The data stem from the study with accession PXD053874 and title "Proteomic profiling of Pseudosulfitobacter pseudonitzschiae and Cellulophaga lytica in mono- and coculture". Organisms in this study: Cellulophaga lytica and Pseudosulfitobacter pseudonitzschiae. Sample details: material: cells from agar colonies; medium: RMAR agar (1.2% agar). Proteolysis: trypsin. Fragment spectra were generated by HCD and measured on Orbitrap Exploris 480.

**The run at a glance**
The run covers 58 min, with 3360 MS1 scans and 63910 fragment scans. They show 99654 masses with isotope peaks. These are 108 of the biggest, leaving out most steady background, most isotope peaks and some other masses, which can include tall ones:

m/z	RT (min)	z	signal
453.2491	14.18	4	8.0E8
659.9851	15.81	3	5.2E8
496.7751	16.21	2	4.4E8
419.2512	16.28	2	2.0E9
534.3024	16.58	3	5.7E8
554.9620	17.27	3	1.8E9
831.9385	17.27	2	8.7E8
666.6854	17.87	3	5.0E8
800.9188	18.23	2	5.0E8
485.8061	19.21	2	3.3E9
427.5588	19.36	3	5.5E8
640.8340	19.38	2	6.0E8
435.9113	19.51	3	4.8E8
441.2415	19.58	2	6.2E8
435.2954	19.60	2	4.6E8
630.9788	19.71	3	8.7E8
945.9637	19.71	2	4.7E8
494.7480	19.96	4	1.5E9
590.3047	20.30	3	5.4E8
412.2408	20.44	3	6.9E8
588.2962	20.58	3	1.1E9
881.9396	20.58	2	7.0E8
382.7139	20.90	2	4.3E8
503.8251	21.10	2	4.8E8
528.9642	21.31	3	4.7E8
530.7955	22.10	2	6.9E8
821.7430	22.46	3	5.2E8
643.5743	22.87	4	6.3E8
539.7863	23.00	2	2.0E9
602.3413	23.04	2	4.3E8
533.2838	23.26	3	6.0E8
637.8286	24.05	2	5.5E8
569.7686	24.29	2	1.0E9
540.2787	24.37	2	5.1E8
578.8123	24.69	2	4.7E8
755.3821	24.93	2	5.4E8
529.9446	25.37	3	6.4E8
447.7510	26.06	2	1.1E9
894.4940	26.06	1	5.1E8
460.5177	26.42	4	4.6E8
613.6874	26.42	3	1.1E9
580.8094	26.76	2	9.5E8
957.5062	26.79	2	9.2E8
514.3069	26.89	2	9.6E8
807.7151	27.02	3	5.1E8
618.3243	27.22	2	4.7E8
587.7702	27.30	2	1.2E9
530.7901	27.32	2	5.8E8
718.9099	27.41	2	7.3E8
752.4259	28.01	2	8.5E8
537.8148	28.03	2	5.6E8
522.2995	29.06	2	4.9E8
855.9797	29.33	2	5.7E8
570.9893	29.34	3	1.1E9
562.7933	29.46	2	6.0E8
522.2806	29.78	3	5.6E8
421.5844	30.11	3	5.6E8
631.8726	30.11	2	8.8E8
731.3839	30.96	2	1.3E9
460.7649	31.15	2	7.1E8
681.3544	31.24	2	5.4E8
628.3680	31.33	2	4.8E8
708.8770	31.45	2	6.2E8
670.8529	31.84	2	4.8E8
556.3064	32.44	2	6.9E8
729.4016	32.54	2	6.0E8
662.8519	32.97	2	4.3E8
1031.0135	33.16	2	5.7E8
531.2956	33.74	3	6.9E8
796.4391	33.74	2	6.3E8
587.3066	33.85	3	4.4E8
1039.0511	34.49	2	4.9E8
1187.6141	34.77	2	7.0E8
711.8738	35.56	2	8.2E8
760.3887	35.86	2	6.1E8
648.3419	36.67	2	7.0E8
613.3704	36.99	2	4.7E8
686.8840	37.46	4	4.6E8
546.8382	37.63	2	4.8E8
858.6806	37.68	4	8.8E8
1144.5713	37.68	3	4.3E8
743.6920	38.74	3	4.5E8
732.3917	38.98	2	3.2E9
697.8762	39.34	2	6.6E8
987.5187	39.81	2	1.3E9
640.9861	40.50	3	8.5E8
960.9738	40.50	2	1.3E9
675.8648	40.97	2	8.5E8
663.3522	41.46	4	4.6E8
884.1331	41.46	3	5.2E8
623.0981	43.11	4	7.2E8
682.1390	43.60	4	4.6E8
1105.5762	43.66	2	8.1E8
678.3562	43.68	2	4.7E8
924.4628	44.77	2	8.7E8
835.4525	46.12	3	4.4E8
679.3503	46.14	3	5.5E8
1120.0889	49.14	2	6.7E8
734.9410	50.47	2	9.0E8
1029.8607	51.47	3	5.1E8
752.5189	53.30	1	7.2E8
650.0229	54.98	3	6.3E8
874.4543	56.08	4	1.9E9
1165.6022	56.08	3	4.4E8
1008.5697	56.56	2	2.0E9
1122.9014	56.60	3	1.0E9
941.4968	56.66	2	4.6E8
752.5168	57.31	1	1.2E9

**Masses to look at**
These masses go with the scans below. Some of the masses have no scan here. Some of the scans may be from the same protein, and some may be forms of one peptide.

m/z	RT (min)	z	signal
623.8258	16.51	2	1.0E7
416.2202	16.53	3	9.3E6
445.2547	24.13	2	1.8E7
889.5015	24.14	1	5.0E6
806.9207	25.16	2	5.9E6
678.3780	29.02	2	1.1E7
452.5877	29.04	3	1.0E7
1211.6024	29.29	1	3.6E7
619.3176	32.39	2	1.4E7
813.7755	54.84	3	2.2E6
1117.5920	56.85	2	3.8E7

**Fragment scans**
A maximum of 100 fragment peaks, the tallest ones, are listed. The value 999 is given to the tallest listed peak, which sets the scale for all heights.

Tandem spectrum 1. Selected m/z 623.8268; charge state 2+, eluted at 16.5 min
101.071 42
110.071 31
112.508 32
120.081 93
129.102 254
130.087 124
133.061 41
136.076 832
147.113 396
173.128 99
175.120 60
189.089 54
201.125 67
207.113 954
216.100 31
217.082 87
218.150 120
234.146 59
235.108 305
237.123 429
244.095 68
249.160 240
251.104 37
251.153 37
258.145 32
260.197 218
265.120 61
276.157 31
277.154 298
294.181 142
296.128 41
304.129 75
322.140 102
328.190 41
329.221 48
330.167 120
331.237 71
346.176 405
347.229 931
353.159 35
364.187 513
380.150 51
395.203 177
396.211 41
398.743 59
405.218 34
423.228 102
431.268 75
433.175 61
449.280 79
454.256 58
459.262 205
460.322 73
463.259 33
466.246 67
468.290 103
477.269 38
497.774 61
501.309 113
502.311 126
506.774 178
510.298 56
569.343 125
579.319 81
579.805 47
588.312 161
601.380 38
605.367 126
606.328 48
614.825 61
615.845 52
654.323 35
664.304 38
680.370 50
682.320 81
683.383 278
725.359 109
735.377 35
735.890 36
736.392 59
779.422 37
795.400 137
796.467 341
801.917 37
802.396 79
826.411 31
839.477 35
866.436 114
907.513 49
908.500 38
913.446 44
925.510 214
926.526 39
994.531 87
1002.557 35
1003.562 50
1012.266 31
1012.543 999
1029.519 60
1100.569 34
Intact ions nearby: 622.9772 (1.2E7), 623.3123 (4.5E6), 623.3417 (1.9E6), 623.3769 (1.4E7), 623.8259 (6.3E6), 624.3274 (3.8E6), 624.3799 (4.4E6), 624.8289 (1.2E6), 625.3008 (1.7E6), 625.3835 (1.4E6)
Sequence: AYSELNTHLAK
Reliability: 99%
Protein: 3-dehydroquinate synthase (Celly_2976, F0RCR1)
Ions assigned: 1012.543 -> y9 | 207.113 -> a2 | 136.076 -> imm. Y | 147.113 -> y1 | 796.467 -> y7 | 235.108 -> b2 | 683.383 -> y6 | 129.102 -> y1-H2O | 925.510 -> y8 | 506.774 -> y9++ | 588.312 -> y10++ | 569.343 -> y5 | 130.087 -> y1-NH3 | 218.150 -> y2 | 330.167 -> int. SEL | 468.290 -> y4 | 322.140 -> b3 | 994.531 -> y9-H2O | 217.082 -> int. SE | 304.129 -> b3-H2O | 331.237 -> y3 | 201.125 -> y2-NH3 | 433.175 -> b4-H2O | 497.774 -> y9-H2O++ | 614.825 -> p-H2O++ | 454.256 -> y8-H2O++ | 189.089 -> int. SE-CO | 251.104 -> int. YS | 353.159 -> int. NTH | 463.259 -> y8++ | 216.100 -> int. NT | 110.071 -> imm. H

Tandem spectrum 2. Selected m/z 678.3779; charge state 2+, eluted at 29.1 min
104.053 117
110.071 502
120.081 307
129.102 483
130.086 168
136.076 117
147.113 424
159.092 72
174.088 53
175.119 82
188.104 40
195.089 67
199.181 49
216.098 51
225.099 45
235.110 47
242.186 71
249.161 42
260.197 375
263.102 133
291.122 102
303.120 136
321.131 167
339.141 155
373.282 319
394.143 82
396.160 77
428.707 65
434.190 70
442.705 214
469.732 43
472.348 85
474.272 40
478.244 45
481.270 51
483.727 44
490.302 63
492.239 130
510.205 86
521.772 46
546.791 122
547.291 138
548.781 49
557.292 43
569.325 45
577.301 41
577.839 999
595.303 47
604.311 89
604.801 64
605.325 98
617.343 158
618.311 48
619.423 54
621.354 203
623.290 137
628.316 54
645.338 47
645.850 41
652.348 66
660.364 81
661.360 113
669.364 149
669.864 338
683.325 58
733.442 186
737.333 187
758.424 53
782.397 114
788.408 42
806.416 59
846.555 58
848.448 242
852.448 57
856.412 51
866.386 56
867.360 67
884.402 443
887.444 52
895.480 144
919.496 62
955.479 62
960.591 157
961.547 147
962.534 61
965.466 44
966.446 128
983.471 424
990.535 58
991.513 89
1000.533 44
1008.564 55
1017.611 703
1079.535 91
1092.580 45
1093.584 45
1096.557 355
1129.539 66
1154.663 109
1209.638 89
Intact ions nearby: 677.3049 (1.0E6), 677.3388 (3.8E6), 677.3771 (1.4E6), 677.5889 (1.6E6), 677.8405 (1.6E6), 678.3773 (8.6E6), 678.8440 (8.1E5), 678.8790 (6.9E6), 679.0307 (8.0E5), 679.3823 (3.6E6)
Sequence: NSHGNINFVLLK
Reliability: 99%
Protein: 3-dehydroquinate synthase (Celly_2976, F0RCR1)
Ions assigned: 577.839 -> y10++ | 1017.611 -> y9 | 110.071 -> imm. H | 129.102 -> y1-H2O | 884.402 -> b8 | 147.113 -> y1 | 983.471 -> b9 | 260.197 -> y2 | 1096.557 -> b10 | 669.864 -> p-NH3++ | 373.282 -> y3 | 120.081 -> imm. F | 442.705 -> b8++ | 621.354 -> y11++ | 737.333 -> b7 | 130.086 -> y1-NH3 | 321.131 -> b3-H2O | 960.591 -> y8 | 339.141 -> b3 | 669.364 -> p-H2O++ | 623.290 -> b6 | 492.239 -> b9++ | 966.446 -> b9-NH3 | 1154.663 -> y10 | 605.325 -> b11++ | 1079.535 -> b10-NH3 | 1209.638 -> b11 | 510.205 -> b5 | 472.348 -> y4 | 396.160 -> b4 | 242.186 -> y2-H2O | 434.190 -> b8-NH3++ | 195.089 -> int. HG | 955.479 -> a9 | 866.386 -> b8-H2O | 619.423 -> y5 | 174.088 -> a2 | 856.412 -> a8 | 548.781 -> b10++ | 225.099 -> int. SH | 569.325 -> y10-NH3++ | 965.466 -> b9-H2O | 483.727 -> b9-NH3++ | 474.272 -> int. INFV

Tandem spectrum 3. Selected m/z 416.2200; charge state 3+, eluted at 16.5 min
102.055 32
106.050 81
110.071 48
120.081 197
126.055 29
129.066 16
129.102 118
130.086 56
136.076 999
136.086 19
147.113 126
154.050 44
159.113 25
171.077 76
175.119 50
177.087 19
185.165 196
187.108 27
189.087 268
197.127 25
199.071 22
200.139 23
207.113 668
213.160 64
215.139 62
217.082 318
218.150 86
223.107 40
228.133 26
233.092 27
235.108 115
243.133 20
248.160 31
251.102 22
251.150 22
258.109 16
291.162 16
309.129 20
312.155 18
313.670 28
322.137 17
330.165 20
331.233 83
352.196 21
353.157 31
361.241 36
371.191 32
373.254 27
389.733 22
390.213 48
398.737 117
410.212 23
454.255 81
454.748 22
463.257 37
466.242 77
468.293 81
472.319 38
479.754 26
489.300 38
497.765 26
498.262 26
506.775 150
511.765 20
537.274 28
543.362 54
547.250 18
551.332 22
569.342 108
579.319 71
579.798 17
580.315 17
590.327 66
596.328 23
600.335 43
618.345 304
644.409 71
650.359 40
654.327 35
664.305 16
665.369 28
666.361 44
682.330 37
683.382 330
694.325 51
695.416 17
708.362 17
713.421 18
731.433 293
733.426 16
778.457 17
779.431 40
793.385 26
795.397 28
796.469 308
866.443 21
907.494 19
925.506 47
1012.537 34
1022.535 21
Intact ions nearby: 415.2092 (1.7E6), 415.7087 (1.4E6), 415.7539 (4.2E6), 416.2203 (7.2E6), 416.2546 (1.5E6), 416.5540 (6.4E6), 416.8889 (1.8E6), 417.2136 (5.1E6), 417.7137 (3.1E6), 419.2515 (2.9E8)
The same neutral mass as scan 1, in a different charge state and at about the same time. Shared peaks include scan 1's y4, y5, y6, y7, y8, y8++, y9 and y9++.
Sequence: AYSELNTHLAK
Reliability: 99%
Protein: 3-dehydroquinate synthase (Celly_2976, F0RCR1)
Ions assigned: 136.076 -> imm. Y | 207.113 -> a2 | 683.382 -> y6 | 217.082 -> int. SE | 796.469 -> y7 | 189.087 -> int. SE-CO | 506.775 -> y9++ | 147.113 -> y1 | 129.102 -> y1-H2O | 398.737 -> y7++ | 235.108 -> b2 | 569.342 -> y5 | 218.150 -> y2 | 331.233 -> y3 | 468.293 -> y4 | 454.255 -> y8-H2O++ | 466.242 -> int. LNTH | 215.139 -> int. EL-CO | 130.086 -> y1-NH3 | 110.071 -> imm. H | 925.506 -> y8 | 666.361 -> y6-NH3 | 223.107 -> int. YS-CO | 779.431 -> y7-NH3 | 463.257 -> y8++ | 1012.537 -> y9 | 102.055 -> imm. E | 353.157 -> int. NTH | 665.369 -> y6-H2O | 233.092 -> int. YS-H2O | 498.262 -> y9-NH3++ | 497.765 -> y9-H2O++ | 228.133 -> int. LN | 200.139 -> y2-H2O | 410.212 -> p-H2O+++ | 551.332 -> y5-H2O | 389.733 -> y7-H2O++ | 251.150 -> int. HL | 251.102 -> int. YS | 199.071 -> int. SE-H2O | 454.748 -> y8-NH3++ | 352.196 -> int. THL | 243.133 -> int. EL | 330.165 -> int. SEL | 907.494 -> y8-H2O | 312.155 -> int. SEL-H2O | 322.137 -> b3 | 778.457 -> y7-H2O | 579.798 -> y10-NH3++

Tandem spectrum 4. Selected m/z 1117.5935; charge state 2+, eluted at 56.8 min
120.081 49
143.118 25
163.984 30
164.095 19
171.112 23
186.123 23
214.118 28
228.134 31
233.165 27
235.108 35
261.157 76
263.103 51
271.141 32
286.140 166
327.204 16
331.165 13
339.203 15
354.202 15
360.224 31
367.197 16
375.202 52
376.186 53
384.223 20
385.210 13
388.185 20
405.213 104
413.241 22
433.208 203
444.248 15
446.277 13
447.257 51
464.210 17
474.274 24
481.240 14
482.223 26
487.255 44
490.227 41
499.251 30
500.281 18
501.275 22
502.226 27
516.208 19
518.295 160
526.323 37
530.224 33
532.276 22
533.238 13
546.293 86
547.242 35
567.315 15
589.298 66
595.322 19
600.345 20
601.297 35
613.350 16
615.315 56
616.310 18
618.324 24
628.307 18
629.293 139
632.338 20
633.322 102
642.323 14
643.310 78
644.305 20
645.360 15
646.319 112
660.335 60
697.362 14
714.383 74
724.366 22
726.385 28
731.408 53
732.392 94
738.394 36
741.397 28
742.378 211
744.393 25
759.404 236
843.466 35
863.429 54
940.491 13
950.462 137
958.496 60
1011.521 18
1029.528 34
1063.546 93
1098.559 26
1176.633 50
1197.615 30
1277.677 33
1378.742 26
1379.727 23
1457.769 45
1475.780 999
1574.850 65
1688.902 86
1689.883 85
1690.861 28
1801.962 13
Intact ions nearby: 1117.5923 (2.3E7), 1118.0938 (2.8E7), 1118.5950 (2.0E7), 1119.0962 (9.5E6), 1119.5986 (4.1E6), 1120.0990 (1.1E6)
Sequence: GIDFINVPTTLLSMVDASVGGK
Reliability: 99%
Protein: 3-dehydroquinate synthase (Celly_2976, F0RCR1)
Ions assigned: 1475.780 -> y15 | 759.404 -> b7 | 742.378 -> b7-NH3 | 433.208 -> b4 | 286.140 -> b3 | 518.295 -> y6 | 950.462 -> y10 | 405.213 -> a4 | 633.322 -> y7 | 732.392 -> y8 | 1063.546 -> y11 | 546.293 -> b5 | 1688.902 -> y17 | 643.310 -> b6-NH3 | 261.157 -> y3 | 714.383 -> y8-H2O | 1574.850 -> y16 | 660.335 -> b6 | 615.315 -> y7-H2O | 863.429 -> y9 | 731.408 -> a7 | 376.186 -> int. IDF | 375.202 -> int. FIN | 263.103 -> int. DF | 447.257 -> y5 | 1176.633 -> y12 | 120.081 -> imm. F | 1457.769 -> y15-H2O | 490.227 -> int. DFIN | 526.323 -> int. PTTLL | 738.394 -> y15++ | 235.108 -> int. DF-CO | 1277.677 -> y13 | 360.224 -> y4 | 228.134 -> int. IN | 214.118 -> int. NV | 741.397 -> b7-H2O | 143.118 -> a2 | 474.274 -> int. FINV | 171.112 -> b2 | 186.123 -> y2-H2O | 532.276 -> y11++ | 413.241 -> int. PTTL | 632.338 -> a6 | 500.281 -> y6-H2O | 327.204 -> int. INV | 642.323 -> b6-H2O | 1801.962 -> y18

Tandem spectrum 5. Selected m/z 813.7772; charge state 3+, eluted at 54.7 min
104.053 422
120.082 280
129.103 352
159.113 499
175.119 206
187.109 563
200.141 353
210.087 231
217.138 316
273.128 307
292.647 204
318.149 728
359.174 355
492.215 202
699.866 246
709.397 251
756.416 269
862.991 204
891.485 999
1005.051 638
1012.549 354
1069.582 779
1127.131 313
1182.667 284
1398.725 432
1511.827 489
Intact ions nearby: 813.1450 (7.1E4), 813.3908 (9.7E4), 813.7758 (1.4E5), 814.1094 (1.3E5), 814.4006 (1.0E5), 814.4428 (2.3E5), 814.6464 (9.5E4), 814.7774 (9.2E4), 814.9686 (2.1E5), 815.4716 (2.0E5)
Sequence: SVMINLGGGVITDLGGFVASTFKR
Reliability: 90%
Protein: 3-dehydroquinate synthase (Celly_2976, F0RCR1)
Ions assigned: 891.485 -> y18++ | 1069.582 -> y10 | 318.149 -> b3 | 1005.051 -> y20++ | 187.109 -> b2 | 159.113 -> a2 | 1511.827 -> y14 | 1398.725 -> y13 | 104.053 -> imm. M | 359.174 -> int. MIN | 1012.549 -> y9 | 1182.667 -> y11 | 120.082 -> imm. F | 756.416 -> y14++ | 709.397 -> y6 | 699.866 -> y13++ | 175.119 -> y1

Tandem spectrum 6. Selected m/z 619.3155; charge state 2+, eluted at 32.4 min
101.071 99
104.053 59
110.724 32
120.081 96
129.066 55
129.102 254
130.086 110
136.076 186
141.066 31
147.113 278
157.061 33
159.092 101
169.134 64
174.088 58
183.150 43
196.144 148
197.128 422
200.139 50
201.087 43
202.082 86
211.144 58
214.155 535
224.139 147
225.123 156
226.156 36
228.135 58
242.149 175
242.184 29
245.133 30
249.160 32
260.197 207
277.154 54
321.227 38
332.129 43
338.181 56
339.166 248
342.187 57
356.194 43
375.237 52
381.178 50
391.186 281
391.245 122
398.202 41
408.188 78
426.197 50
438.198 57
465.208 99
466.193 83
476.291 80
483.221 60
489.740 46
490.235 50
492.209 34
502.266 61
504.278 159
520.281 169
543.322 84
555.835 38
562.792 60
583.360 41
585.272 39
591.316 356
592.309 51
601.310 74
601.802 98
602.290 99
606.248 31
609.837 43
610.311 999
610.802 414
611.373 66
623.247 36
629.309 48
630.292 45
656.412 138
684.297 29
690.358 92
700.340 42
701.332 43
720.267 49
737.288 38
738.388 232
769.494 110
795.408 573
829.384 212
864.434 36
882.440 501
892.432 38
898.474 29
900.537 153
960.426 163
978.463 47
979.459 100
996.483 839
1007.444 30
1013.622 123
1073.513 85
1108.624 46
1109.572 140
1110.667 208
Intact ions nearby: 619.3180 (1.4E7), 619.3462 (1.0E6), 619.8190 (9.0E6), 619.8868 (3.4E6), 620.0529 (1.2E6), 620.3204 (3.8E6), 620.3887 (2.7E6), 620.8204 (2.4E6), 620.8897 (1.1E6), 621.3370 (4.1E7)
Sequence: QLNSGFAEMLK
Reliability: 99%
Protein: 3-dehydroquinate synthase (Celly_2976, F0RCR1)
Ions assigned: 610.311 -> p-H2O++ | 996.483 -> y9 | 795.408 -> y7 | 214.155 -> a2 | 882.440 -> y8 | 610.802 -> p-NH3++ | 591.316 -> y5 | 147.113 -> y1 | 129.102 -> y1-H2O | 339.166 -> b3-NH3 | 738.388 -> y6 | 829.384 -> b8-H2O | 260.197 -> y2 | 242.149 -> b2 | 520.281 -> y4 | 960.426 -> b9-H2O | 225.123 -> b2-NH3 | 224.139 -> b2-H2O | 1109.572 -> y10 | 130.086 -> y1-NH3 | 979.459 -> y9-NH3 | 101.071 -> a1 | 120.081 -> imm. F | 202.082 -> int. NS | 1073.513 -> b10-H2O | 502.266 -> y4-H2O | 483.221 -> b5-NH3 | 104.053 -> imm. M | 228.135 -> int. LN | 174.088 -> int. NS-CO | 338.181 -> b3-H2O | 200.139 -> int. LN-CO | 426.197 -> b4-NH3 | 490.235 -> y9-NH3++ | 629.309 -> b6-H2O | 978.463 -> y9-H2O | 489.740 -> y9-H2O++ | 630.292 -> b6-NH3 | 356.194 -> b3 | 701.332 -> b7-NH3 | 332.129 -> int. AEM | 201.087 -> int. AE | 700.340 -> b7-H2O | 398.202 -> y7++ | 864.434 -> y8-H2O | 245.133 -> int. ML
Likely interfering peptide: KPLMILASLPR [z=2] - 226.156 -> b2 | 543.322 -> y5 | 583.360 -> b5 | 656.412 -> y6 | 769.494 -> y7 | 900.537 -> y8 | 1013.622 -> y9 | 1110.667 -> y10

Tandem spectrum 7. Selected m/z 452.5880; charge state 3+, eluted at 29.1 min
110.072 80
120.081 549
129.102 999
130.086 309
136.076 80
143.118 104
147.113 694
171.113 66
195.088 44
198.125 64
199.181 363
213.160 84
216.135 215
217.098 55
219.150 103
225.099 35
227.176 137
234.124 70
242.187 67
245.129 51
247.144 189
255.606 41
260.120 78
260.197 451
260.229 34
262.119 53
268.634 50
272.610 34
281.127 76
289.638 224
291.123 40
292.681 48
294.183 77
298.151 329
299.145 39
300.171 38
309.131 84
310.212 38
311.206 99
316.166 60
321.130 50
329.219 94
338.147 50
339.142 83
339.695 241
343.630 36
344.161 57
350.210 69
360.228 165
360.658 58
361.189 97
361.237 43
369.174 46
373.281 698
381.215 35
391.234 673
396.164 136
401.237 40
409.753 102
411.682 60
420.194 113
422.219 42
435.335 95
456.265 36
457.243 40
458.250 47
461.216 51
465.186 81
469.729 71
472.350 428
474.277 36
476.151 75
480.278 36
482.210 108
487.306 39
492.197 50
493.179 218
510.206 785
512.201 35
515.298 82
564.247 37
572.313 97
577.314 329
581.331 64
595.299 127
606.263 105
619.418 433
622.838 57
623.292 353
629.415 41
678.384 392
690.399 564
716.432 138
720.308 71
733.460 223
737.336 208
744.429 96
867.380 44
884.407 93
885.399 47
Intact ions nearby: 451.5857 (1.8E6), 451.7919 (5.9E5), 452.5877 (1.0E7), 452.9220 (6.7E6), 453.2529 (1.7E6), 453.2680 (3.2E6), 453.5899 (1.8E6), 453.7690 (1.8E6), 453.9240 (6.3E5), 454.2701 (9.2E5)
The same neutral mass as scan 2, in a different charge state and at about the same time. The peaks in common include that scan's b6, b7, b8, y1, y2, y3, y4 and y5.
Sequence: NSHGNINFVLLK
Reliability: 99%
Protein: 3-dehydroquinate synthase (Celly_2976, F0RCR1)
Ions assigned: 129.102 -> y1-H2O | 510.206 -> b5 | 373.281 -> y3 | 147.113 -> y1 | 120.081 -> imm. F | 260.197 -> y2 | 619.418 -> y5 | 472.350 -> y4 | 199.181 -> int. LL-CO | 623.292 -> b6 | 130.086 -> y1-NH3 | 733.460 -> y6 | 493.179 -> b5-NH3 | 737.336 -> b7 | 247.144 -> int. FV | 360.228 -> int. FVL | 716.432 -> y6-NH3 | 227.176 -> int. LL | 396.164 -> b4 | 595.299 -> a6 | 482.210 -> a5 | 606.263 -> b6-NH3 | 219.150 -> int. FV-CO | 361.189 -> int. NFV | 884.407 -> b8 | 309.131 -> int. HGN | 213.160 -> int. VL | 339.142 -> b3 | 110.072 -> imm. H | 720.308 -> b7-NH3 | 234.124 -> int. NF-CO | 242.187 -> y2-H2O | 360.658 -> b7-NH3++ | 262.119 -> int. NF | 321.130 -> b3-H2O | 492.197 -> b5-H2O | 369.174 -> b7++ | 195.088 -> int. HG | 867.380 -> b8-NH3 | 255.606 -> b5++ | 310.212 -> y5++ | 225.099 -> int. SH
Likely interfering peptide: SKLWPFK [z=2] - 216.135 -> b2 | 294.183 -> y2 | 329.219 -> b3 | 391.234 -> y3 | 515.298 -> b4 | 577.314 -> y4 | 690.399 -> y5

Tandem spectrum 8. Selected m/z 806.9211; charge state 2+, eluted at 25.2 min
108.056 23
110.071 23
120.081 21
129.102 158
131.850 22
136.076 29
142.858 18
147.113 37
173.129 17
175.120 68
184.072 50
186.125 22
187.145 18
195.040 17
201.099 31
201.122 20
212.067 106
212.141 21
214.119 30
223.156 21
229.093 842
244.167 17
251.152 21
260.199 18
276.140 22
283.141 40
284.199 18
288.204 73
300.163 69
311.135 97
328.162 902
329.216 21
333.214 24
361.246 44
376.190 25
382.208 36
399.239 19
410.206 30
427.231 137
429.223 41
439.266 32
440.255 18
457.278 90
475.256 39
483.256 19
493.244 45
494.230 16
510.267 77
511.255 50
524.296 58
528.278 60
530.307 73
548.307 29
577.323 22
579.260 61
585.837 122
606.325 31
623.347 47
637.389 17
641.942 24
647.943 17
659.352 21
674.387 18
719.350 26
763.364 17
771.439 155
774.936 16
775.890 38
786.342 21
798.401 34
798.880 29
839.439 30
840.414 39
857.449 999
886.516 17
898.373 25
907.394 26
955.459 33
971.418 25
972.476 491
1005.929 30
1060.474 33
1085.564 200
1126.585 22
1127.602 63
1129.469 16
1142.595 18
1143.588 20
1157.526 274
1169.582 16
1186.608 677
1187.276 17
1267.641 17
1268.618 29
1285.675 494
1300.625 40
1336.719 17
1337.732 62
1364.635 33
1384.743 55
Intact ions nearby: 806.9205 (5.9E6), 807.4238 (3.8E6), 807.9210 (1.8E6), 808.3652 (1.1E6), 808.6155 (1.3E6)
Sequence: NNVVTIDPTEQNLR
Reliability: 99%
Protein: 3-dehydroquinate synthase (Celly_2976, F0RCR1)
Ions assigned: 857.449 -> y7 | 328.162 -> b3 | 229.093 -> b2 | 1186.608 -> y10 | 1285.675 -> y11 | 972.476 -> y8 | 1085.564 -> y9 | 427.231 -> b4 | 212.067 -> b2-NH3 | 311.135 -> b3-NH3 | 510.267 -> b5-H2O | 288.204 -> y2 | 530.307 -> y4 | 175.120 -> y1 | 528.278 -> b5 | 1384.743 -> y12 | 511.255 -> b5-NH3 | 623.347 -> b6-H2O | 798.401 -> p-NH3++ | 201.099 -> a2 | 410.206 -> b4-NH3 | 214.119 -> int. NV | 839.439 -> y7-H2O | 186.125 -> int. NV-CO | 659.352 -> y5 | 201.122 -> int. VT | 399.239 -> a4 | 173.129 -> int. VT-CO | 1169.582 -> y10-NH3

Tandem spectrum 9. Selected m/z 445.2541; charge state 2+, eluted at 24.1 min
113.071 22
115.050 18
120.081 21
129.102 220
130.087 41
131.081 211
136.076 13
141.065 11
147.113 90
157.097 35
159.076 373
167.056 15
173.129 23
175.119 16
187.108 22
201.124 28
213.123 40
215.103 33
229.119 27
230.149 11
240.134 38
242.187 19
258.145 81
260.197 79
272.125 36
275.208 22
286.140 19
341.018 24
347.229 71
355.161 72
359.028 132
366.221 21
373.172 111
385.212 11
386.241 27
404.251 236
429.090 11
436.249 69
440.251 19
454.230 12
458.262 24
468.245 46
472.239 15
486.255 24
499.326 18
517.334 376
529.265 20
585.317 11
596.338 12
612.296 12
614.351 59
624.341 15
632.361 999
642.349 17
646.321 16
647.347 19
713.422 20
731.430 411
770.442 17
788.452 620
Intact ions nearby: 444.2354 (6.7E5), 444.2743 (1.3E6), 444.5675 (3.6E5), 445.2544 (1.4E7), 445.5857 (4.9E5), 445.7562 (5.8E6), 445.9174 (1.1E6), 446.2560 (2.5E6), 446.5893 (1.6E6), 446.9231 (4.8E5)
Sequence: TGVDLGSLK
Reliability: 99%
Protein: 3-dehydroquinate synthase (Celly_2976, F0RCR1)
Ions assigned: 632.361 -> y6 | 788.452 -> y8 | 731.430 -> y7 | 517.334 -> y5 | 159.076 -> b2 | 404.251 -> y4 | 129.102 -> y1-H2O | 131.081 -> a2 | 373.172 -> b4 | 147.113 -> y1 | 258.145 -> b3 | 260.197 -> y2 | 355.161 -> b4-H2O | 347.229 -> y3 | 436.249 -> p-H2O++ | 614.351 -> y6-H2O | 468.245 -> b5-H2O | 130.087 -> y1-NH3 | 240.134 -> b3-H2O | 272.125 -> int. GVD | 157.097 -> int. GV | 215.103 -> int. VD | 201.124 -> int. SL | 386.241 -> y4-H2O | 229.119 -> int. DL | 486.255 -> b5 | 458.262 -> a5 | 173.129 -> int. SL-CO | 187.108 -> int. VD-CO | 366.221 -> y7++ | 713.422 -> y7-H2O | 286.140 -> int. DLG | 242.187 -> y2-H2O | 499.326 -> y5-H2O | 770.442 -> y8-H2O | 612.296 -> b7-H2O | 385.212 -> int. GVDL | 141.065 -> b2-H2O | 230.149 -> a3

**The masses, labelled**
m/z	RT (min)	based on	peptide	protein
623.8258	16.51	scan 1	AYSELNTHLAK	3-dehydroquinate synthase (F0RCR1)
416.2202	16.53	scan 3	AYSELNTHLAK	3-dehydroquinate synthase (F0RCR1)
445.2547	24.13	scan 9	TGVDLGSLK	3-dehydroquinate synthase (F0RCR1)
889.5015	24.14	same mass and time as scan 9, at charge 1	TGVDLGSLK	3-dehydroquinate synthase (F0RCR1)
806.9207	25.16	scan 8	NNVVTIDPTEQNLR	3-dehydroquinate synthase (F0RCR1)
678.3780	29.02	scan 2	NSHGNINFVLLK	3-dehydroquinate synthase (F0RCR1)
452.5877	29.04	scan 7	NSHGNINFVLLK	3-dehydroquinate synthase (F0RCR1)
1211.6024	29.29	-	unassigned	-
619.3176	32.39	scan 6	QLNSGFAEMLK	3-dehydroquinate synthase (F0RCR1)
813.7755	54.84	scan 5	SVMINLGGGVITDLGGFVASTFKR	3-dehydroquinate synthase (F0RCR1)
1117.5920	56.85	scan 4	GIDFINVPTTLLSMVDASVGGK	3-dehydroquinate synthase (F0RCR1)

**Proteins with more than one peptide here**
- Scans 1, 2, 3, 4, 5, 6, 7, 8 and 9: 7 peptides of 3-dehydroquinate synthase (Celly_2976, F0RCR1). These scans cover residues 17-27, 92-146, 172-182, 216-229 and 317-328 of its 353 residues.